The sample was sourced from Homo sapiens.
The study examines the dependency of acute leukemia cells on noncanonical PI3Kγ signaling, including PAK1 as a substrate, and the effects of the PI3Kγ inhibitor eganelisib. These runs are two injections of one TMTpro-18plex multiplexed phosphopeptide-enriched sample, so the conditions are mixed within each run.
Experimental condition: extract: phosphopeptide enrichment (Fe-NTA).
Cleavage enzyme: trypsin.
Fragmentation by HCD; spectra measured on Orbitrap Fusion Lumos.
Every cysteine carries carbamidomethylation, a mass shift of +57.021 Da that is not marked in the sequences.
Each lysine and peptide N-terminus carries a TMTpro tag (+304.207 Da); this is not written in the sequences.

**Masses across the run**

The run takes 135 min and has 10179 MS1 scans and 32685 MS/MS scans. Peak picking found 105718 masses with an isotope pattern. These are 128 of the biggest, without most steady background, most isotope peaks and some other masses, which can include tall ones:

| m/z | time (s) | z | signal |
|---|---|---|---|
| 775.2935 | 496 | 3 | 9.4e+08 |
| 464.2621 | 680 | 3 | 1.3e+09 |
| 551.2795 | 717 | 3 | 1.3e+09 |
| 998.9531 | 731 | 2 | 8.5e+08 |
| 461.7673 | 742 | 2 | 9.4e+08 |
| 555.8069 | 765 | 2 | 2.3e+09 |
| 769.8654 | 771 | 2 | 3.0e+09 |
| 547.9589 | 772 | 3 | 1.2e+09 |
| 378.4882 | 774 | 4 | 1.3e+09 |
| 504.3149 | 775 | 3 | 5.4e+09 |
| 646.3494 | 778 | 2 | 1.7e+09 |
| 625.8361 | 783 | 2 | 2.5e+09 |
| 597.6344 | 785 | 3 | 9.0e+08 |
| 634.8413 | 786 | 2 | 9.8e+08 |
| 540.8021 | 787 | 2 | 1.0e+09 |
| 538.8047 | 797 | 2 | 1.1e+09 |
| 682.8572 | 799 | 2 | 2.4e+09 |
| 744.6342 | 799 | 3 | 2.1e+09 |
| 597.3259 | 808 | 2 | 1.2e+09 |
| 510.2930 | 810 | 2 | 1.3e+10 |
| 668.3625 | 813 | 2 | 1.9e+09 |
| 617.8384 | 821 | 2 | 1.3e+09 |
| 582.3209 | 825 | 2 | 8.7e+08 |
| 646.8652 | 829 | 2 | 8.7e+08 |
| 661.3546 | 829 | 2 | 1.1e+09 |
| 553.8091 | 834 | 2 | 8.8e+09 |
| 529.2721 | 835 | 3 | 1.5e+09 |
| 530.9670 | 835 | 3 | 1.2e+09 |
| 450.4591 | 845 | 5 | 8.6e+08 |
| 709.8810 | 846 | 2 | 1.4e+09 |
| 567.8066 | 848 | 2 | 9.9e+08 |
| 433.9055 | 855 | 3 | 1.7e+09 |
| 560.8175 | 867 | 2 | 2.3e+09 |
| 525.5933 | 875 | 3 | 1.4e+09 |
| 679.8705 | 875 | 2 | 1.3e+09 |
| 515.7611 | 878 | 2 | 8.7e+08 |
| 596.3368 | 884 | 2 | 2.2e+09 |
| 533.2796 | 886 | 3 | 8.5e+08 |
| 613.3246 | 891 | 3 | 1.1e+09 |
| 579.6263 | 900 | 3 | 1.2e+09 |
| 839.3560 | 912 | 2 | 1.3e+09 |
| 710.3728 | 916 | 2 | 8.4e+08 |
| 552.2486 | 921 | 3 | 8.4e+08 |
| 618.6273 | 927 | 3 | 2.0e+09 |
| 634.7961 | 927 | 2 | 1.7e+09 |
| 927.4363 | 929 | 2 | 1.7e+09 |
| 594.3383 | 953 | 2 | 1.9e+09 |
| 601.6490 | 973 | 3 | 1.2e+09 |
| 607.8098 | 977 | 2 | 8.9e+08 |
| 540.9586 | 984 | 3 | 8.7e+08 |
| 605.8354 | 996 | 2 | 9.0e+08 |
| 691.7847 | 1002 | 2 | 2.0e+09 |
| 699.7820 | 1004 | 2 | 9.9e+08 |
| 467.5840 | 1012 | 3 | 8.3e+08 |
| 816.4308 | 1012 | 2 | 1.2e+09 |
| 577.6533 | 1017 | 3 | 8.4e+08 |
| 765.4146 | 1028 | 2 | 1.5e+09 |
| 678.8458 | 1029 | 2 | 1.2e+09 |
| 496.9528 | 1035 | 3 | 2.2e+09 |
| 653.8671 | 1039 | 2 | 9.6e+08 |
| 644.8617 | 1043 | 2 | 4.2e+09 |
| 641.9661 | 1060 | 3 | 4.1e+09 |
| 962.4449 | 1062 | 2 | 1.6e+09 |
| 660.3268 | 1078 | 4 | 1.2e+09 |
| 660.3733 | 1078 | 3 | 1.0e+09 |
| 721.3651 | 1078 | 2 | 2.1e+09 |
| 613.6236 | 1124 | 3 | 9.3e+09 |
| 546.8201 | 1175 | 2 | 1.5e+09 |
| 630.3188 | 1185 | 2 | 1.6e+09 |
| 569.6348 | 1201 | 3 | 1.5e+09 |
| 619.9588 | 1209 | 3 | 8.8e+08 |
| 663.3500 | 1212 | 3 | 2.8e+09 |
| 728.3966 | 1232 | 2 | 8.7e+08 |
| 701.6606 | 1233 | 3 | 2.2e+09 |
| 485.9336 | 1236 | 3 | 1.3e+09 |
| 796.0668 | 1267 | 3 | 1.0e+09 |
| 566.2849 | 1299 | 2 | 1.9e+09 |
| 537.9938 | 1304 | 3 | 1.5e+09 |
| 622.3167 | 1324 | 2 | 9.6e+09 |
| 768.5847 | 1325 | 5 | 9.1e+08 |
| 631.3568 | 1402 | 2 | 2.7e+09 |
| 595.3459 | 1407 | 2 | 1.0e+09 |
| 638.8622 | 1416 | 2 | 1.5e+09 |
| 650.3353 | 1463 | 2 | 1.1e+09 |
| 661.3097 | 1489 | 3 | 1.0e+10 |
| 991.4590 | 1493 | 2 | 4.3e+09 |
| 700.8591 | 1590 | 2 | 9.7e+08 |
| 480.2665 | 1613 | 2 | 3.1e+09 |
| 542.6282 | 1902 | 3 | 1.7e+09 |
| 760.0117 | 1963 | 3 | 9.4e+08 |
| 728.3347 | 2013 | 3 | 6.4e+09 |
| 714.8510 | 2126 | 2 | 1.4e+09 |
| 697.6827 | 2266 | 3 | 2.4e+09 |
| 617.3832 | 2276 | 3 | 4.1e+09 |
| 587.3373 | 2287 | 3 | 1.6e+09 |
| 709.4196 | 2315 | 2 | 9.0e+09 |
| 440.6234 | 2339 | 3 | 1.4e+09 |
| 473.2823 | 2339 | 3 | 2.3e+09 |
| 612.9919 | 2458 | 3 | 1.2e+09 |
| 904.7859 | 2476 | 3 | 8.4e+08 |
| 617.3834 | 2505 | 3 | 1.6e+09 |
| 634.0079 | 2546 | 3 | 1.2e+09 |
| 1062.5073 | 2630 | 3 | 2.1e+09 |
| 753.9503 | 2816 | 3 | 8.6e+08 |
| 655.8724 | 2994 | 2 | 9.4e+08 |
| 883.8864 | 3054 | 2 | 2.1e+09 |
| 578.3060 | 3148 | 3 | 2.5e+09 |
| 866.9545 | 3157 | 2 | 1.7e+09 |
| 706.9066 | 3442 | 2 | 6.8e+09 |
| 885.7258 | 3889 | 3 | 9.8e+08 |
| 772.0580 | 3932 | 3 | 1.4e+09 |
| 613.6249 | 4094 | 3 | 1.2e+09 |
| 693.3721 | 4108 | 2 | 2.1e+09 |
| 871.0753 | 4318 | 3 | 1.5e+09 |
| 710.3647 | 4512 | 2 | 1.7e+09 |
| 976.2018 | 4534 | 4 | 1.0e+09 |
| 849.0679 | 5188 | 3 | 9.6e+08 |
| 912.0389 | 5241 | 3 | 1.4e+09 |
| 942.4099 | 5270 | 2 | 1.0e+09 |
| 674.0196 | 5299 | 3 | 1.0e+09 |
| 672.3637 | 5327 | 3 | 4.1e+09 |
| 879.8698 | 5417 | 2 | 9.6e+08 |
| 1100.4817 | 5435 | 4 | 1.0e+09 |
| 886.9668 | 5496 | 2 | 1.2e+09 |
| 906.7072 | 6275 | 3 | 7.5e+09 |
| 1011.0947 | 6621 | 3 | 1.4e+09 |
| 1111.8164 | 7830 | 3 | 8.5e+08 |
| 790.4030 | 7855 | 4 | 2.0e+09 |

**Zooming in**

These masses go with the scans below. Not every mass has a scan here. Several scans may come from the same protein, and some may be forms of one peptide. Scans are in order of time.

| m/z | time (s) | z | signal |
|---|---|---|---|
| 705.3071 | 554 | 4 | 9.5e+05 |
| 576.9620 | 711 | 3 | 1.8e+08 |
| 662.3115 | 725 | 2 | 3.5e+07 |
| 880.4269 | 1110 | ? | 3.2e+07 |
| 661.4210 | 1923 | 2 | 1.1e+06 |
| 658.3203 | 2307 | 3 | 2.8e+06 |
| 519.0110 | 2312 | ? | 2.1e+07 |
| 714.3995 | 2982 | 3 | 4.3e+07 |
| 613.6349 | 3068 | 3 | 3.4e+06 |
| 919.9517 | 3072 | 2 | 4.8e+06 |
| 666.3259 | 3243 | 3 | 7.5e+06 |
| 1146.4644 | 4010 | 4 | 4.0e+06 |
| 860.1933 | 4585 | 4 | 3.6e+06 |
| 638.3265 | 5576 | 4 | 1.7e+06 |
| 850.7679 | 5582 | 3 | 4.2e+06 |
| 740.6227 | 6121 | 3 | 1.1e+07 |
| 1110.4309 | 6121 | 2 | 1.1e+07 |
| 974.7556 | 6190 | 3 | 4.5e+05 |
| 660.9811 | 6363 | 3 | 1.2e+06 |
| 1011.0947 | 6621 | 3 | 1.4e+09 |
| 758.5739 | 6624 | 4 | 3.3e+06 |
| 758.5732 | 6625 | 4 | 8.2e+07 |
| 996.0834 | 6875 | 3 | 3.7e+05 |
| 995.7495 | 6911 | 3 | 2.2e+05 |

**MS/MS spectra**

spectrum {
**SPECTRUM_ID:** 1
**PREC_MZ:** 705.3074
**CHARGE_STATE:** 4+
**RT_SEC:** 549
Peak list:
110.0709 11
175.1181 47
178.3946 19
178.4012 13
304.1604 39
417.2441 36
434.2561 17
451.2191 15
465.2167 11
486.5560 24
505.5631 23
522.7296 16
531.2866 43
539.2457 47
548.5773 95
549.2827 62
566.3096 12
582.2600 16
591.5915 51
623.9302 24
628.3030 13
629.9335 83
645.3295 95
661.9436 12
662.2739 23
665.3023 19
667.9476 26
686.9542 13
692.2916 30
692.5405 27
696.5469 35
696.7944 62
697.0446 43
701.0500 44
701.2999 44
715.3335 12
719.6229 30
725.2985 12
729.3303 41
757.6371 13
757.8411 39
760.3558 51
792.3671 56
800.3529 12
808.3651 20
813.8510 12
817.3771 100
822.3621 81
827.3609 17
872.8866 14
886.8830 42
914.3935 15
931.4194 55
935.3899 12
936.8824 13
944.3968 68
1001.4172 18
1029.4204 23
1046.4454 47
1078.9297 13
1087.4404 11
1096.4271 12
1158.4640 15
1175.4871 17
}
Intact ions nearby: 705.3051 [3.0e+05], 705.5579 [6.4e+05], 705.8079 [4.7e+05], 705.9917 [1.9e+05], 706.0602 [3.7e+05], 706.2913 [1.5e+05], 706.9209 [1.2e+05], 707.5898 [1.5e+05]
Marked peaks:
175.1181 y1
304.1604 y2
417.2441 y3
531.2866 y4
645.3295 y5
760.3558 y6
817.3771 y7
931.4194 y8
1046.4454 y9
1175.4871 y10
434.2561 b1
549.2827 b2
792.3671 b4
465.2167 b5(2+)
522.7296 b6(2+)
665.3023 b8(2+)
729.3303 b9(2+)
486.5560 b9(3+)
757.8411 b10(2+)
505.5631 b10(3+)
822.3621 b11(2+)
548.5773 b11(3+)
886.8830 b12(2+)
591.5915 b12(3+)
944.3968 b13(2+)
629.9335 b13(3+)
1001.4172 b14(2+)
667.9476 b14(3+)
686.9542 b15(3+)
1087.4404 b16(2+)
725.2985 b16(3+)
628.3030 y5-NH3
800.3529 y7-NH3
914.3935 y8-NH3
1029.4204 y9-NH3
1158.4640 y10-NH3
936.8824 y16-NH3(2+)
813.8510 b11-NH3(2+)
935.3899 b13-H2O(2+)
1078.9297 b16-NH3(2+)
701.0500 parent-NH3(4+)
110.0709 imm(H)
701.2999 parent-NH3(4+) 13C
Sequences that fit: {"EDQDHDREQGEEDNGDNNLER": "99%"}
Protein: Isoform 2 of DAZ-associated protein 2 (DAZAP2, Q15038-2)

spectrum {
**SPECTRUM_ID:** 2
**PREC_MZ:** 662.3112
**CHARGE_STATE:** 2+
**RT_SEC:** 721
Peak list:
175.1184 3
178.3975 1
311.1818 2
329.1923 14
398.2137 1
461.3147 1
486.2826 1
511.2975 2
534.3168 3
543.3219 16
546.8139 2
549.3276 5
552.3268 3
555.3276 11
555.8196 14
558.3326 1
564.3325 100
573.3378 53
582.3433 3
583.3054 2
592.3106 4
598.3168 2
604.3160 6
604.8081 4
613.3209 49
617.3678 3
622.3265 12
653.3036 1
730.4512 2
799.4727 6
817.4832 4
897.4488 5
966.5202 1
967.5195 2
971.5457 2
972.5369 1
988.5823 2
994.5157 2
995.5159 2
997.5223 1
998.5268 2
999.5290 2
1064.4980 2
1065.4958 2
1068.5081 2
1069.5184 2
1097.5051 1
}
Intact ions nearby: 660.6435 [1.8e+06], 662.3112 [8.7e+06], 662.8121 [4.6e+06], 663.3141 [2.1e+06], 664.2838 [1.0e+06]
Marked peaks:
175.1184 y1
329.1923 y3
461.3147 b1
311.1818 y3-H2O
398.2137 y4-H3PO4
511.2975 y5-H3PO4
617.3678 b3-H3PO4
730.4512 b4-H3PO4
897.4488 b5-H3PO4
994.5157 b6-H3PO4
613.3209 parent-H3PO4(2+)
653.3036 parent-H2O(2+)
995.5159 b6-H3PO4 13C
Sequences that fit: {"RS(ph)SLS(ph)PGR": "50%", "RSS(ph)LS(ph)PGR": "50%"}
Protein: Probable ATP-dependent RNA helicase DDX23 (DDX23, Q9BUQ8)

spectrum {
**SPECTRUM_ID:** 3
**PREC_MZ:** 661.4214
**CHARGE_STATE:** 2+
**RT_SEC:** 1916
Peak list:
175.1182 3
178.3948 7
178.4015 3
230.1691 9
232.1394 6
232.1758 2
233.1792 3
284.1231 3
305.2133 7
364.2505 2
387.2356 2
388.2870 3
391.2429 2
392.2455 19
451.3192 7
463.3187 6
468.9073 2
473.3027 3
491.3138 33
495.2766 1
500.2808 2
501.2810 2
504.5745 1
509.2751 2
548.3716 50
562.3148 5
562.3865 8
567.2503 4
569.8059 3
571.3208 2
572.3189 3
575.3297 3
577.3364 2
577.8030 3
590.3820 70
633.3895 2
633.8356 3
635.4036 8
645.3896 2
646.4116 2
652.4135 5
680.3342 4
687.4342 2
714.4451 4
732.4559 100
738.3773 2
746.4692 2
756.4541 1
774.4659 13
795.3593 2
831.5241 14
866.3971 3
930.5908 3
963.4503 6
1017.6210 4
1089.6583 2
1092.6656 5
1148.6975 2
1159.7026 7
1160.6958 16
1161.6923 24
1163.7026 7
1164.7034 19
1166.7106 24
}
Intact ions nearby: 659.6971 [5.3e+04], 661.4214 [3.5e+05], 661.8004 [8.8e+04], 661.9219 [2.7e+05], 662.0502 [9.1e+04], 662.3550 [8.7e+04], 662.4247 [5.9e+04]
Marked peaks:
451.3192 y1
548.3716 y2
635.4036 y3
732.4559 y4
590.3820 b3
687.4342 b4
774.4659 b5
714.4451 y4-H2O
756.4541 b5-H2O
562.3865 a3
746.4692 a5
652.4135 parent-H2O(2+)
305.2133 intact tag
Sequences that fit: {"TLAPSPK": "60%", "another sequence or form": "40%"}
Protein: Mitotic checkpoint serine/threonine-protein kinase BUB1 (BUB1, O43683), if the peptide is right

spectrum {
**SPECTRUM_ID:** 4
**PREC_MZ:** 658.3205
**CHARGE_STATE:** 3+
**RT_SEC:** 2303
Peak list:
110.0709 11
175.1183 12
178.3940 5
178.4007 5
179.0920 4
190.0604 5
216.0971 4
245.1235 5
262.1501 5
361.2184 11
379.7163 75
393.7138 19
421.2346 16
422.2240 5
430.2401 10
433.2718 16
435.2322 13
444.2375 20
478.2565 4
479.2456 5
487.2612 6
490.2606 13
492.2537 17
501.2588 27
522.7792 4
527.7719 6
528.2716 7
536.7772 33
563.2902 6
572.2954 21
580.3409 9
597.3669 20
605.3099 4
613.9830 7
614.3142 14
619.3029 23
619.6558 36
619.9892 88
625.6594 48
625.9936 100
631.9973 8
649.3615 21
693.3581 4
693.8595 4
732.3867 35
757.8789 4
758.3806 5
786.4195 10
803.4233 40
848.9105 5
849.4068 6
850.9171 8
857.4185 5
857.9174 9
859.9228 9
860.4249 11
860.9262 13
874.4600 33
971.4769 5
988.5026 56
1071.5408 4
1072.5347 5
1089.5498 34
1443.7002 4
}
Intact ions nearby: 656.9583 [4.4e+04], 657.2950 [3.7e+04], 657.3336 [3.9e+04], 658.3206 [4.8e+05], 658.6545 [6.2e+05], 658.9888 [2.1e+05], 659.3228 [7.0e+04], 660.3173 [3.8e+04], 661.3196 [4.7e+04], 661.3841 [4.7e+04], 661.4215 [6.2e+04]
Marked peaks:
175.1183 y1
262.1501 y2
361.2184 y3
490.2606 y4
619.3029 y5
732.3867 y6
803.4233 y7
874.4600 y8
988.5026 y9
1089.5498 y10
433.2718 b1
580.3409 b2
245.1235 y2-NH3
971.4769 y9-NH3
1071.5408 y10-H2O
649.3615 b3-H3PO4
786.4195 b4-H3PO4
393.7138 b4-H3PO4(2+)
444.2375 b5-H3PO4(2+)
501.2588 b6-H3PO4(2+)
536.7772 b7-H3PO4(2+)
572.2954 b8-H3PO4(2+)
693.3581 b10-H3PO4(2+)
757.8789 b11-H3PO4(2+)
625.6594 parent-H3PO4(3+)
216.0971 int(TN)
110.0709 imm(H)
625.9936 parent-H3PO4(3+) 13C
693.8595 b10-H3PO4(2+) 13C
758.3806 b11-H3PO4(2+) 13C
1072.5347 y10-H2O 13C
Sequences that fit: {"QFS(ph)HTNAALEEVSR": "99%"}
Protein: Reticulon-3 (RTN3, O95197)

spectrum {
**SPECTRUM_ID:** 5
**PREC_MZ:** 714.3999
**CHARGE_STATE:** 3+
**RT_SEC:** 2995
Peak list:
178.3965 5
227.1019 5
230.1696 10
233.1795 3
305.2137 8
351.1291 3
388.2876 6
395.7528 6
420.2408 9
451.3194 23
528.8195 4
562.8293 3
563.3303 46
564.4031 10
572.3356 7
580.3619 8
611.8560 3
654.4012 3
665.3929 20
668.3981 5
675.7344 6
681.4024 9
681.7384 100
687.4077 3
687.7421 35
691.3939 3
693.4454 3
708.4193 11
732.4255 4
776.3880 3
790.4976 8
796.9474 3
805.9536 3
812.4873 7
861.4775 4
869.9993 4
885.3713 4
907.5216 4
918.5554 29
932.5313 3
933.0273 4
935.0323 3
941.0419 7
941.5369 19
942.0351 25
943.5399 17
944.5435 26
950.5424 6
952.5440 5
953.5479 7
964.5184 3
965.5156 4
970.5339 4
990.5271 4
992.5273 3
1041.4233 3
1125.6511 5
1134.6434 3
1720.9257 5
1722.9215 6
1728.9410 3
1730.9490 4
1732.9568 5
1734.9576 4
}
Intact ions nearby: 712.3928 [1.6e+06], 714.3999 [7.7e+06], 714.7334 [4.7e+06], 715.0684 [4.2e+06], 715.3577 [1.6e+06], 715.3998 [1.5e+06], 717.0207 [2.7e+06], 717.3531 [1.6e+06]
Marked peaks:
451.3194 y1
580.3619 y2
708.4193 y3
918.5554 y5
861.4775 y9(2+)
420.2408 b1
528.8195 b4(2+)
563.3303 y2-NH3
691.3939 y3-NH3
1134.6434 y7-H3PO4
812.4873 y9-H3PO4(2+)
1125.6511 b5-H3PO4
611.8560 b6-H3PO4(2+)
668.3981 b7-H3PO4(2+)
732.4255 b8-H3PO4(2+)
796.9474 b9-H3PO4(2+)
681.7384 parent-H3PO4(3+)
305.2137 intact tag
Sequences that fit: {"DGKFS(ph)PIQEK": "99%"}
Protein: Mitotic checkpoint serine/threonine-protein kinase BUB1 (BUB1, O43683)

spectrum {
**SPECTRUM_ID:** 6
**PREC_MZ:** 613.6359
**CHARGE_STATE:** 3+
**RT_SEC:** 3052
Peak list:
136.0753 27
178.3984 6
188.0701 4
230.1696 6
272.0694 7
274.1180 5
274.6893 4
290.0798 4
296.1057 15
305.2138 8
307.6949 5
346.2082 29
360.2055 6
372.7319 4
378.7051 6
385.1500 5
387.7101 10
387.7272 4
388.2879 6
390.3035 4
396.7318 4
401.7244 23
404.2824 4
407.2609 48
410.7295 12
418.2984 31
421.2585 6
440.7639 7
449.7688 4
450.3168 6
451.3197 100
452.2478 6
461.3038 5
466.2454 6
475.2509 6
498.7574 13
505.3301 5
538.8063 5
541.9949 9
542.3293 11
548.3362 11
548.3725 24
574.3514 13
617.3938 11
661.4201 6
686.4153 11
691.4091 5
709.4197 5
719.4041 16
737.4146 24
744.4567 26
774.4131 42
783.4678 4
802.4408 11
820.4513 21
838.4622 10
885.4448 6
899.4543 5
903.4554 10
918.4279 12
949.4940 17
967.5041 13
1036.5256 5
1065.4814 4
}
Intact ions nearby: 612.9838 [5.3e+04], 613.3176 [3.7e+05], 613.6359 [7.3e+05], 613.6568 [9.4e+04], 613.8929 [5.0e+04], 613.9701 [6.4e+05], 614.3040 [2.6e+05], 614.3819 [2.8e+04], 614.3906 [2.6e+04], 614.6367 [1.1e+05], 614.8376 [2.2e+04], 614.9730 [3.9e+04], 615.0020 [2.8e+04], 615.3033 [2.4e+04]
Marked peaks:
451.3197 y1
307.6949 y2(2+)
774.4131 y3
387.7101 y3(2+)
903.4554 y4
418.2984 b1
505.3301 b2
1065.4814 b6
885.4448 y4-H2O
574.3514 b3-H3PO4
737.4146 b4-H3PO4
838.4622 b5-H3PO4
918.4279 b5-H2O
967.5041 b6-H3PO4
390.3035 a1
272.0694 int(EC-H2O)
290.0798 int(EC)
136.0753 imm(Y)
305.2138 intact tag
Sequences that fit: {"LSS(ph)YTECYK": "95%"}
Protein: MAP7 domain-containing protein 3 (MAP7D3, Q8IWC1)

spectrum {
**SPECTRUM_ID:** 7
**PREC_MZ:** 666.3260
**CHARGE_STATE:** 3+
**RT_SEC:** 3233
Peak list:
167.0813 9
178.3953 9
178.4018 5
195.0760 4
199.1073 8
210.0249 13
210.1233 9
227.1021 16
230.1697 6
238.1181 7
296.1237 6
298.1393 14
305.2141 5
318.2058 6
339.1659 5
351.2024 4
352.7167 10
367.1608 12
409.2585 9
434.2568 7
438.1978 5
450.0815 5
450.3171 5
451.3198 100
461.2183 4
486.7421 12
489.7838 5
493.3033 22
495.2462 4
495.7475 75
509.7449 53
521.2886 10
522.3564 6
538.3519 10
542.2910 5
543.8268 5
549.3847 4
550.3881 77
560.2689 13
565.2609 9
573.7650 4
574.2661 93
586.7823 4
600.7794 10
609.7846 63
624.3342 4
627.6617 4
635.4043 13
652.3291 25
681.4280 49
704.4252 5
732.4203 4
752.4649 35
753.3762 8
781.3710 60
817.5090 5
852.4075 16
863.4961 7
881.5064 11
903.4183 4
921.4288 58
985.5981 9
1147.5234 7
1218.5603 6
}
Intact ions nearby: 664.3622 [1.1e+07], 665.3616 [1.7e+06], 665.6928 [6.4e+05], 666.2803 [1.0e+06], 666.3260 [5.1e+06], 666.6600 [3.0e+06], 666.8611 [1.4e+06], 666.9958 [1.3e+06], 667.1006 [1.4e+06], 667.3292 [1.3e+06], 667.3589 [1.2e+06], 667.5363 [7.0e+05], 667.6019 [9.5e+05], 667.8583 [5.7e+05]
Marked peaks:
451.3198 y1
550.3881 y2
681.4280 y3
752.4649 y4
881.5064 y5
489.7838 y6(2+)
434.2568 b1
521.2886 b2
652.3291 b3
781.3710 b4
852.4075 b5
863.4961 y5-H2O
921.4288 b6-H3PO4
1147.5234 b8-H3PO4
1218.5603 b9-H3PO4
624.3342 a3
753.3762 a4
199.1073 int(PE-CO)
227.1021 int(PE)
298.1393 int(PEA)
305.2141 intact tag
Sequences that fit: {"ESMEAS(ph)PEAMVK": "99%"}
Protein: MAP7 domain-containing protein 3 (MAP7D3, Q8IWC1)

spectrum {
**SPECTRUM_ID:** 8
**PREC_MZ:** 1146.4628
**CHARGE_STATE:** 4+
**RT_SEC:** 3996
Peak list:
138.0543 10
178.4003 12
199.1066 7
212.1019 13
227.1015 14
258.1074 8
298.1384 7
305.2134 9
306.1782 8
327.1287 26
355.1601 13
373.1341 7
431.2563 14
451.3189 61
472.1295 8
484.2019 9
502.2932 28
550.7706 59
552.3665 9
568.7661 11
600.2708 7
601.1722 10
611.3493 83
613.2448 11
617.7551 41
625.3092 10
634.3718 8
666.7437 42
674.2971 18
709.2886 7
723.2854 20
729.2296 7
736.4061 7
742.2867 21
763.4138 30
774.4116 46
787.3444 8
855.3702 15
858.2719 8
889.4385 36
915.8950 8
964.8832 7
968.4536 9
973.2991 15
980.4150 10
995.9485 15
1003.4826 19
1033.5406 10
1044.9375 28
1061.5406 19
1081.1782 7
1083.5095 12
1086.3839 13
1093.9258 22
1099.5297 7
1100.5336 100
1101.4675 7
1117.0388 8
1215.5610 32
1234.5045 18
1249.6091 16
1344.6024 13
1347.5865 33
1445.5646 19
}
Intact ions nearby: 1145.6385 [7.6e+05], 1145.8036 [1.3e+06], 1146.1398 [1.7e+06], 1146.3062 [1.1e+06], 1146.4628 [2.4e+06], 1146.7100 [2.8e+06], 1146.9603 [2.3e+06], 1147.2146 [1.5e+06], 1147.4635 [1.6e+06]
Marked peaks: none
Sequences that fit: none found

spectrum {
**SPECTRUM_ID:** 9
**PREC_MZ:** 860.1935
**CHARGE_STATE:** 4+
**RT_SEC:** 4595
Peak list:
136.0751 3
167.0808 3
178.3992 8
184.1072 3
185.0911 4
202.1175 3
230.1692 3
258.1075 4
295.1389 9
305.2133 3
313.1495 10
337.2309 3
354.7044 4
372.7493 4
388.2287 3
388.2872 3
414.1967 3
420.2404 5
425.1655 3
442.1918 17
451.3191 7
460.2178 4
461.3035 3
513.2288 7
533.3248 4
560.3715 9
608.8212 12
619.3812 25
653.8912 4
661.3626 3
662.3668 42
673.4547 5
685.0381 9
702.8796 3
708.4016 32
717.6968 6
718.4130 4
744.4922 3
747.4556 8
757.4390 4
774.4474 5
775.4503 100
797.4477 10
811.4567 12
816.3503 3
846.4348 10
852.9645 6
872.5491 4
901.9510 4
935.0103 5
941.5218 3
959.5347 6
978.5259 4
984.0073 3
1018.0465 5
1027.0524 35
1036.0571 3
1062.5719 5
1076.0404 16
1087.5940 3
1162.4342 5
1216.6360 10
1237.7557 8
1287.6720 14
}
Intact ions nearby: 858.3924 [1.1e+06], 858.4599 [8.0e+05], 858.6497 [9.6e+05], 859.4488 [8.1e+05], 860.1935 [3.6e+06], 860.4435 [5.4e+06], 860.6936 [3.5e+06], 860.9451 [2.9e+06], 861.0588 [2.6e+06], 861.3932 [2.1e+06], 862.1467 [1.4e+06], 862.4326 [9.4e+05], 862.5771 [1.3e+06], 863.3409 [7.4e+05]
Marked peaks:
451.3191 y1
708.4016 y3
354.7044 y3(2+)
1237.7557 y5
619.3812 y5(2+)
702.8796 y6(2+)
846.4348 y9(2+)
984.0073 y11(2+)
1076.0404 y13(2+)
717.6968 y13(3+)
420.2404 b1
533.3248 b2
662.3668 b3
775.4503 b4
959.5347 b6
1087.5940 b7
1216.6360 b8
1287.6720 b9
653.8912 y6-H3PO4(2+)
718.4130 y7-H3PO4(2+)
797.4477 y9-H3PO4(2+)
901.9510 y10-NH3(2+)
935.0103 y11-H3PO4(2+)
978.5259 y12-H3PO4(2+)
1027.0524 y13-H3PO4(2+)
1062.5719 y14-H3PO4(2+)
757.4390 b4-H2O
941.5218 b6-H2O
747.4556 a4
167.0808 int(PS-H2O)
185.0911 int(PS)
258.1075 int(QE)
295.1389 int(PSQ-H2O)
313.1495 int(PSQ)
442.1918 int(PSQE)
460.2178 int(PSFQ)
513.2288 int(PSQEA)
305.2133 intact tag
Sequences that fit: {"DLELPSQEAPSFQGTES(ph)PKPCK": "99%"}
Protein: Inactive rhomboid protein 2 (RHBDF2, Q6PJF5)

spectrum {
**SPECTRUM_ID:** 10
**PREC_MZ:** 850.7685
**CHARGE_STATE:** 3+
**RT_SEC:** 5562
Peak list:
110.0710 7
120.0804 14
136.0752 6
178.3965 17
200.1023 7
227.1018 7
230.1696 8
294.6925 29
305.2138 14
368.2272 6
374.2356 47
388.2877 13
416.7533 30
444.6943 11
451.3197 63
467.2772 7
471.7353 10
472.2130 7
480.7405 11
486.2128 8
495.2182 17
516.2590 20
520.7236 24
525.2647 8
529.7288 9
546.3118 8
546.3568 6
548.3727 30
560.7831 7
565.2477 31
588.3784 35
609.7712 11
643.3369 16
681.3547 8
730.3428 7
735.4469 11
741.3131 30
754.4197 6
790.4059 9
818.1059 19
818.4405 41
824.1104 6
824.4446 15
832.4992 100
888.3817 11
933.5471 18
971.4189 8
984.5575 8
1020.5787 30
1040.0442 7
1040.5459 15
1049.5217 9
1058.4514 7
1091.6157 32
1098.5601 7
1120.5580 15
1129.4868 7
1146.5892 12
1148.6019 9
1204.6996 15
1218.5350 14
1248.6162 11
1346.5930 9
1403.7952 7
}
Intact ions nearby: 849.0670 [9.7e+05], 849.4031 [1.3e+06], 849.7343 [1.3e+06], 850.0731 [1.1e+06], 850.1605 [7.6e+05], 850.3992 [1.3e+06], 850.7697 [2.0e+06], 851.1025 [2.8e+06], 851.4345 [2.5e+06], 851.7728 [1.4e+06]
Marked peaks:
451.3197 y1
588.3784 y2
294.6925 y2(2+)
735.4469 y3
368.2272 y3(2+)
832.4992 y4
416.7533 y4(2+)
933.5471 y5
467.2772 y5(2+)
1020.5787 y6
1091.6157 y7
546.3118 y7(2+)
1204.6996 y8
1403.7952 y10
1040.0442 y17(2+)
472.2130 b1
741.3131 b4
888.3817 b5
1218.5350 b9
1346.5930 b10
643.3369 b4-H3PO4
790.4059 b5-H3PO4
971.4189 b6-H2O
1058.4514 b7-H2O
1049.5217 b8-H3PO4
1129.4868 b8-H2O
1120.5580 b9-H3PO4
1248.6162 b10-H3PO4
818.1059 parent-H3PO4(3+)
200.1023 int(AQ)
110.0710 imm(H)
120.0804 imm(F)
305.2138 intact tag
818.4405 parent-H3PO4(3+) 13C
1040.5459 y17(2+) 13C
Sequences that fit: {"S(ph)PGDFTSAAQLASTPFHK": "99%"}
Protein: Mitotic checkpoint serine/threonine-protein kinase BUB1 (BUB1, O43683)

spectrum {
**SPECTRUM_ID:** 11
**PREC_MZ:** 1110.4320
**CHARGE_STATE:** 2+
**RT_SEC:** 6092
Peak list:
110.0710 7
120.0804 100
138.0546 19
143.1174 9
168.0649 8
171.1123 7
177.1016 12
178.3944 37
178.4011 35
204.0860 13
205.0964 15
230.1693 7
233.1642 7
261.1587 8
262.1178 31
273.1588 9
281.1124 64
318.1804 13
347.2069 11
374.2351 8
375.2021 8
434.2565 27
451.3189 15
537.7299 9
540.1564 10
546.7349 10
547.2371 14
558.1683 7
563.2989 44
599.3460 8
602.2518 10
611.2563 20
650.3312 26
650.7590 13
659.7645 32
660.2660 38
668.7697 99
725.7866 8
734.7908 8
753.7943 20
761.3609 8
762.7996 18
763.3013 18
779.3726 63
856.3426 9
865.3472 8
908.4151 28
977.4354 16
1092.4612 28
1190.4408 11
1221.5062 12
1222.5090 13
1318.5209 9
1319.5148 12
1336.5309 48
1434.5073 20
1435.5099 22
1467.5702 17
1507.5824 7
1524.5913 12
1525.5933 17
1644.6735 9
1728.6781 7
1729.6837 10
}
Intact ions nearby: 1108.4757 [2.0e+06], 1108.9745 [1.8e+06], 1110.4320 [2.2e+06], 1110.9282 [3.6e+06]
Marked peaks:
281.1124 y2
434.2565 b1
563.2989 b2
650.3312 b3
779.3726 b4
908.4151 b5
1190.4408 b7
1434.5073 b9
761.3609 b4-H2O
977.4354 b6-H3PO4
1092.4612 b7-H3PO4
1221.5062 b8-H3PO4
1336.5309 b9-H3PO4
1467.5702 b10-H3PO4
1524.5913 b11-H3PO4
1728.6781 b13-H3PO4
143.1174 int(GL-CO)
171.1123 int(GL)
177.1016 int(GF-CO)
205.0964 int(GF)
233.1642 int(LF-CO)
261.1587 int(LF)
262.1178 int(GFG)
318.1804 int(FGL)
375.2021 int(GFGL)
120.0804 imm(F)
1222.5090 b8-H3PO4 13C
1435.5099 b9 13C
1525.5933 b11-H3PO4 13C
1729.6837 b13-H3PO4 13C
Sequences that fit: {"EESEES(ph)DEDMGFGLFD": "99%"}
Protein: Large ribosomal subunit protein uL10 (RPLP0, P05388) (or a close relative)

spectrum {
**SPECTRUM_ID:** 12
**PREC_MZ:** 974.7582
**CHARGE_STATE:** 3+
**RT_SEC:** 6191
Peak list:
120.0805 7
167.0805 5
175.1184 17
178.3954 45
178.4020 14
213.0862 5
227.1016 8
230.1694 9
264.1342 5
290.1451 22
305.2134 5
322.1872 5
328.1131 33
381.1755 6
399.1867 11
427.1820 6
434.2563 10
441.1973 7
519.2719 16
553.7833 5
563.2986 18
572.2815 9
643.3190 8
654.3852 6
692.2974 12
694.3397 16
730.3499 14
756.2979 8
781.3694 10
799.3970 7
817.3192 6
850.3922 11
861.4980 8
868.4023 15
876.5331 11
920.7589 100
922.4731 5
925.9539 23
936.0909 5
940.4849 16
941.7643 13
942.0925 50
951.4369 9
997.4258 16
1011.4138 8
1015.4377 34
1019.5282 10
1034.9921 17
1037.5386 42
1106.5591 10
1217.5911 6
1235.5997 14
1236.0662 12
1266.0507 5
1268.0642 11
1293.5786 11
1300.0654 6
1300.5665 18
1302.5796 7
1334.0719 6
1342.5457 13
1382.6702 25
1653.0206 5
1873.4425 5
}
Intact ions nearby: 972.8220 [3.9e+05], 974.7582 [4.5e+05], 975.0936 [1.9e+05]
Marked peaks:
175.1184 y1
322.1872 y2
572.2815 y4
643.3190 y5
730.3499 y6
940.4849 y8
1037.5386 y9
519.2719 y9(2+)
434.2563 b1
563.2986 b2
694.3397 b3
781.3694 b4
868.4023 b5
1015.4377 b6
1342.5457 b9
922.4731 y8-H2O
1019.5282 y9-H2O
1106.5591 y10-H3PO4
553.7833 y10-H3PO4(2+)
1235.5997 y11-H3PO4
1382.6702 y12-H3PO4
850.3922 b5-H2O
951.4369 b6-CH4SO
997.4258 b6-H2O
941.7643 parent-H3PO4(3+)
213.0862 int(PD)
328.1131 int(PDD)
427.1820 int(PDDV)
120.0805 imm(F)
305.2134 intact tag
942.0925 parent-H3PO4(3+) 13C
Sequences that fit: {"EEMSSM(ox)PDDVFES(ph)PPLSASYFR with an M+1 precursor": "99%"}
Protein: Inactive rhomboid protein 2 (RHBDF2, Q6PJF5)

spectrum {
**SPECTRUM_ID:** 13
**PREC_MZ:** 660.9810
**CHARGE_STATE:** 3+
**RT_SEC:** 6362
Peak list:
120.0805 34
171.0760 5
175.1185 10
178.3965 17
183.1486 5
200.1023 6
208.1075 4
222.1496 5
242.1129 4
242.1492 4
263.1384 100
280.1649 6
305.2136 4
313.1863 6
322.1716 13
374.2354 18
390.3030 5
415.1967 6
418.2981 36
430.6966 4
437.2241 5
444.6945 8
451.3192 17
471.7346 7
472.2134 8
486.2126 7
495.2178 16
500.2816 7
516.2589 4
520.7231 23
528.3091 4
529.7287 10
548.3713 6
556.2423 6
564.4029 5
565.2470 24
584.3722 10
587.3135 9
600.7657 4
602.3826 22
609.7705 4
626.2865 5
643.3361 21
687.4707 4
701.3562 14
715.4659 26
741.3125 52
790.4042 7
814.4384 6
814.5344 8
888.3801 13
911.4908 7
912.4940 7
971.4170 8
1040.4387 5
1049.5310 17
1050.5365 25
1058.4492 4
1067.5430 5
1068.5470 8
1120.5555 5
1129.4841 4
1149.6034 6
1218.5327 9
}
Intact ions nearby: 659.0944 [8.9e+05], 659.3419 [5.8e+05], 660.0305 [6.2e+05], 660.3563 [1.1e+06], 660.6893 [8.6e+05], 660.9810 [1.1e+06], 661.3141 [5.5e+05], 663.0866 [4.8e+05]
Against scan 10, the neutral mass is about 569.36 Da lighter. Recurring here: scan 10's b1, b4, b5 and b9. Moved by the same mass: that scan's y4 to 263.1384 (y2 here).
Marked peaks:
263.1384 y2
472.2134 b1
626.2865 b3
741.3125 b4
888.3801 b5
1218.5327 b9
528.3091 b3-H3PO4
643.3361 b4-H3PO4
790.4042 b5-H3PO4
971.4170 b6-H2O
1058.4492 b7-H2O
1129.4841 b8-H2O
1120.5555 b9-H3PO4
313.1863 int(AQL)
120.0805 imm(F)
305.2136 intact tag
Sequences that fit: {"S(ph)PGDFTSAAQLASTPF": "90%"}
Protein: Mitotic checkpoint serine/threonine-protein kinase BUB1 (BUB1, O43683)

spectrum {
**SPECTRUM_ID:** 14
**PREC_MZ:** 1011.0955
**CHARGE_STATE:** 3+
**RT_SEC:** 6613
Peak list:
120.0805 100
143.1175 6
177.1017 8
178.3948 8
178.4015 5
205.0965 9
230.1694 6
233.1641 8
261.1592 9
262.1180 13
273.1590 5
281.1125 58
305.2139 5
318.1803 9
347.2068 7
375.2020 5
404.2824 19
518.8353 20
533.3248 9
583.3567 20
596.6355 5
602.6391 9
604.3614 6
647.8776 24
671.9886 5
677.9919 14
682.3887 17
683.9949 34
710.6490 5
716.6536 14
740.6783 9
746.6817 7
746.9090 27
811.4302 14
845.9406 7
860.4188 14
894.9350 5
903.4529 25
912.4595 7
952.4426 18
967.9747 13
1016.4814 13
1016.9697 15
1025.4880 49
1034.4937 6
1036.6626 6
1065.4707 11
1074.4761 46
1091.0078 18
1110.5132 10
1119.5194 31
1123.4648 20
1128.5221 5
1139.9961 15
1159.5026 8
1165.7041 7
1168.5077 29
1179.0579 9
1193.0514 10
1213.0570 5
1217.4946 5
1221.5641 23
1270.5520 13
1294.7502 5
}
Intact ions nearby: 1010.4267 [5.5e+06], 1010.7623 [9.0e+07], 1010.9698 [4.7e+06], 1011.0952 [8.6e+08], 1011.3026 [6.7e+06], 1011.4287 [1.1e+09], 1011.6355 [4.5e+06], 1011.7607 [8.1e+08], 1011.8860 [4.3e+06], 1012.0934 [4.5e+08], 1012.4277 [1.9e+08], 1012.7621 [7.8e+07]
Marked peaks:
281.1125 y2
404.2824 b1
533.3248 b2
604.3614 b3
1036.6626 b4
518.8353 b4(2+)
1165.7041 b5
583.3567 b5(2+)
1294.7502 b6
647.8776 b6(2+)
860.4188 b9(2+)
1123.4648 b13(2+)
1217.4946 b15(2+)
682.3887 b7-H3PO4(2+)
746.9090 b8-H3PO4(2+)
811.4302 b9-H3PO4(2+)
894.9350 b10-H3PO4(2+)
952.4426 b11-H3PO4(2+)
1016.9697 b12-H3PO4(2+)
1074.4761 b13-H3PO4(2+)
1139.9961 b14-H3PO4(2+)
1168.5077 b15-H3PO4(2+)
1270.5520 b17-H3PO4(2+)
177.1017 int(GF-CO)
205.0965 int(GF)
233.1641 int(LF-CO)
261.1592 int(LF)
262.1180 int(GFG)
318.1803 int(FGL)
375.2020 int(GFGL)
120.0805 imm(F)
305.2139 intact tag
Sequences that fit: {"VEAKEES(ph)EES(ph)DEDMGFGLFD": "99%"}
Protein: Large ribosomal subunit protein uL10 (RPLP0, P05388) (or a close relative)

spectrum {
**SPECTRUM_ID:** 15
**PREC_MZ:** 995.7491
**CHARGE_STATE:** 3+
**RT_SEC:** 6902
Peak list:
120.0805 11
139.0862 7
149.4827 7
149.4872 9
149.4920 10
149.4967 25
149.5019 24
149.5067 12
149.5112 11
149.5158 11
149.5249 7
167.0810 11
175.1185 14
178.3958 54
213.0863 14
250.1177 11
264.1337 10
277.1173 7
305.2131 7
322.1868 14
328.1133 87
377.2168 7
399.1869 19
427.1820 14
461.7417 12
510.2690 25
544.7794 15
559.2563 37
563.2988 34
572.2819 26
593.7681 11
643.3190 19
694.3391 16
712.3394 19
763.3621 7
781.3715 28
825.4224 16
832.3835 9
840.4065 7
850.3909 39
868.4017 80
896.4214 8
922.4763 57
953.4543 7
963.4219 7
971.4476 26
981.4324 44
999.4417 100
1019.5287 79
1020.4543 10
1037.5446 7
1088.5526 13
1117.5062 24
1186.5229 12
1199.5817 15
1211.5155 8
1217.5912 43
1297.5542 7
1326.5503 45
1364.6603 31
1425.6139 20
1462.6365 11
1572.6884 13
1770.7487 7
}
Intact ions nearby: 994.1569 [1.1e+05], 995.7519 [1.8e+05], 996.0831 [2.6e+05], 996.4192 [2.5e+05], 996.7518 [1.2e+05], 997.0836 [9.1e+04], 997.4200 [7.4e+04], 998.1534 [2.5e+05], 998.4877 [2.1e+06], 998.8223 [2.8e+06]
Marked peaks:
175.1185 y1
322.1868 y2
572.2819 y4
643.3190 y5
1020.4543 y8
1117.5062 y9
559.2563 y9(2+)
563.2988 b2
694.3391 b3
781.3715 b4
868.4017 b5
999.4417 b6
1211.5155 b8
1326.5503 b9
1425.6139 b10
1572.6884 b11
712.3394 y6-H3PO4
825.4224 y7-H3PO4
922.4763 y8-H3PO4
461.7417 y8-H3PO4(2+)
1019.5287 y9-H3PO4
510.2690 y9-H3PO4(2+)
1186.5229 y10-H3PO4
593.7681 y10-H3PO4(2+)
1462.6365 y12-H3PO4
763.3621 b4-H2O
850.3909 b5-H2O
981.4324 b6-H2O
1770.7487 b13-H3PO4
840.4065 a5
971.4476 a6
213.0863 int(PD)
277.1173 int(FE)
328.1133 int(PDD)
427.1820 int(PDDV)
120.0805 imm(F)
305.2131 intact tag
Sequences that fit: {"EEMSSMPDDVFES(ph)PPLS(ph)ASYFR": "99%"}
Protein: Inactive rhomboid protein 2 (RHBDF2, Q6PJF5)

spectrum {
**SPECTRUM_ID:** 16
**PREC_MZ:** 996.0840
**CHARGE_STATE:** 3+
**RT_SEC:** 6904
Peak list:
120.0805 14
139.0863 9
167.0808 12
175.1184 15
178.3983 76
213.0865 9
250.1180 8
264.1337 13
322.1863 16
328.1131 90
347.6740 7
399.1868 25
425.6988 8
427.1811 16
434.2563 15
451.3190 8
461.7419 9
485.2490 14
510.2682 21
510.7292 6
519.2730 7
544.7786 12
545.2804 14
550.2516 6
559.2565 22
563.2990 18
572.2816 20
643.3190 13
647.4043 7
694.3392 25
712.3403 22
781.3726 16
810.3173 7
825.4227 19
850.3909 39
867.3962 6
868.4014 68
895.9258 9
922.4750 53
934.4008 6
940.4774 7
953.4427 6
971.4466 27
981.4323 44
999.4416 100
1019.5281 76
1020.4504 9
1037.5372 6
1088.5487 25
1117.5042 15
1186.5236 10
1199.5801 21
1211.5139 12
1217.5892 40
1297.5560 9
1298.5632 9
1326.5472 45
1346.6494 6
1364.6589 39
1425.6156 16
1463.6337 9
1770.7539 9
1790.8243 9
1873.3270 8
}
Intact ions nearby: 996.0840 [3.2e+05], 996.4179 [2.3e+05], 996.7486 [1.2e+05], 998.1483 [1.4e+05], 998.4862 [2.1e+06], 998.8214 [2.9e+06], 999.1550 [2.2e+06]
Marked peaks:
175.1184 y1
322.1863 y2
485.2490 y3
572.2816 y4
643.3190 y5
810.3173 y6
1020.4504 y8
510.7292 y8(2+)
1117.5042 y9
559.2565 y9(2+)
434.2563 b1
563.2990 b2
694.3392 b3
781.3726 b4
868.4014 b5
999.4416 b6
1211.5139 b8
1326.5472 b9
1425.6156 b10
712.3403 y6-H3PO4
825.4227 y7-H3PO4
922.4750 y8-H3PO4
461.7419 y8-H3PO4(2+)
1019.5281 y9-H3PO4
510.2682 y9-H3PO4(2+)
550.2516 y9-H2O(2+)
1186.5236 y10-H3PO4
850.3909 b5-H2O
981.4323 b6-H2O
1770.7539 b13-H3PO4
971.4466 a6
213.0865 int(PD)
328.1131 int(PDD)
427.1811 int(PDDV)
120.0805 imm(F)
Sequences that fit: {"EEMSSMPDDVFES(ph)PPLS(ph)ASYFR with an M+1 precursor": "99%"}
Protein: Inactive rhomboid protein 2 (RHBDF2, Q6PJF5)

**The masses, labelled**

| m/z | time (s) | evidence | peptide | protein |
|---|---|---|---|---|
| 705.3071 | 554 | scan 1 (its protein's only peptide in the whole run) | EDQDHDREQGEEDNGDNNLER | DAZAP2 (rests on one peptide) |
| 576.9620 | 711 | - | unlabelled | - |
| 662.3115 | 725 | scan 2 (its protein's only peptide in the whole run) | RS(ph)SLS(ph)PGR (site uncertain) | DDX23 (rests on one peptide) |
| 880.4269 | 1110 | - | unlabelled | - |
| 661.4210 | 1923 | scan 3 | TLAPSPK (uncertain) | BUB1, if the peptide is right |
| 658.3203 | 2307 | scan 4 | QFS(ph)HTNAALEEVSR | RTN3 |
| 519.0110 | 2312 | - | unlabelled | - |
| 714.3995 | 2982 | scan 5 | DGKFS(ph)PIQEK | BUB1 |
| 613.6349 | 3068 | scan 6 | LSS(ph)YTECYK | MAP7D3 |
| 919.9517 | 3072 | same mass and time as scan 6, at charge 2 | LSS(ph)YTECYK | MAP7D3 |
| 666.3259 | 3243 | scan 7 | ESMEAS(ph)PEAMVK | MAP7D3 |
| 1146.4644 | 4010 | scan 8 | unlabelled | - |
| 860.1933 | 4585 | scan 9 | DLELPSQEAPSFQGTES(ph)PKPCK | RHBDF2 |
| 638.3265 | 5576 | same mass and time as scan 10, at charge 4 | S(ph)PGDFTSAAQLASTPFHK | BUB1 |
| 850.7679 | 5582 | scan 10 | S(ph)PGDFTSAAQLASTPFHK | BUB1 |
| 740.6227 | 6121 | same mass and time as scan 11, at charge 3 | EESEES(ph)DEDMGFGLFD | RPLP0 (or a close relative) |
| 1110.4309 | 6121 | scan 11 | EESEES(ph)DEDMGFGLFD | RPLP0 (or a close relative) |
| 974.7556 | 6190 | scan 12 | EEMSSM(ox)PDDVFES(ph)PPLSASYFR with an M+1 precursor | RHBDF2 |
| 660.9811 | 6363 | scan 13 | S(ph)PGDFTSAAQLASTPF | BUB1 |
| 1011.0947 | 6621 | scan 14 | VEAKEES(ph)EES(ph)DEDMGFGLFD | RPLP0 (or a close relative) |
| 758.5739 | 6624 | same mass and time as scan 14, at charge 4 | VEAKEES(ph)EES(ph)DEDMGFGLFD | RPLP0 (or a close relative) |
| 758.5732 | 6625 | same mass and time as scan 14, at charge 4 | VEAKEES(ph)EES(ph)DEDMGFGLFD | RPLP0 (or a close relative) |
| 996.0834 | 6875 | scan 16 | EEMSSMPDDVFES(ph)PPLS(ph)ASYFR with an M+1 precursor | RHBDF2 |
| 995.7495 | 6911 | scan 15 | EEMSSMPDDVFES(ph)PPLS(ph)ASYFR | RHBDF2 |

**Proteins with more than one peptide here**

- Scans 5, 10 and 13: 3 peptides of Mitotic checkpoint serine/threonine-protein kinase BUB1 (BUB1, O43683). These scans cover residues 596-613 and 651-660 of its 1085 residues. Scan 3 may belong here too.
- Scans 6 and 7: 2 peptides of MAP7 domain-containing protein 3 (MAP7D3, Q8IWC1). These scans cover residues 436-447 and 488-496 of its 876 residues.
- Scans 9, 12, 15 and 16: 2 peptides of Inactive rhomboid protein 2 (RHBDF2, Q6PJF5). These scans cover residues 161-182 and 297-318 of its 856 residues.
- Scans 11 and 14: 2 peptides of Large ribosomal subunit protein uL10 (RPLP0, P05388). These scans cover residues 298-317 of its 317 residues. Each could also come from a close relative.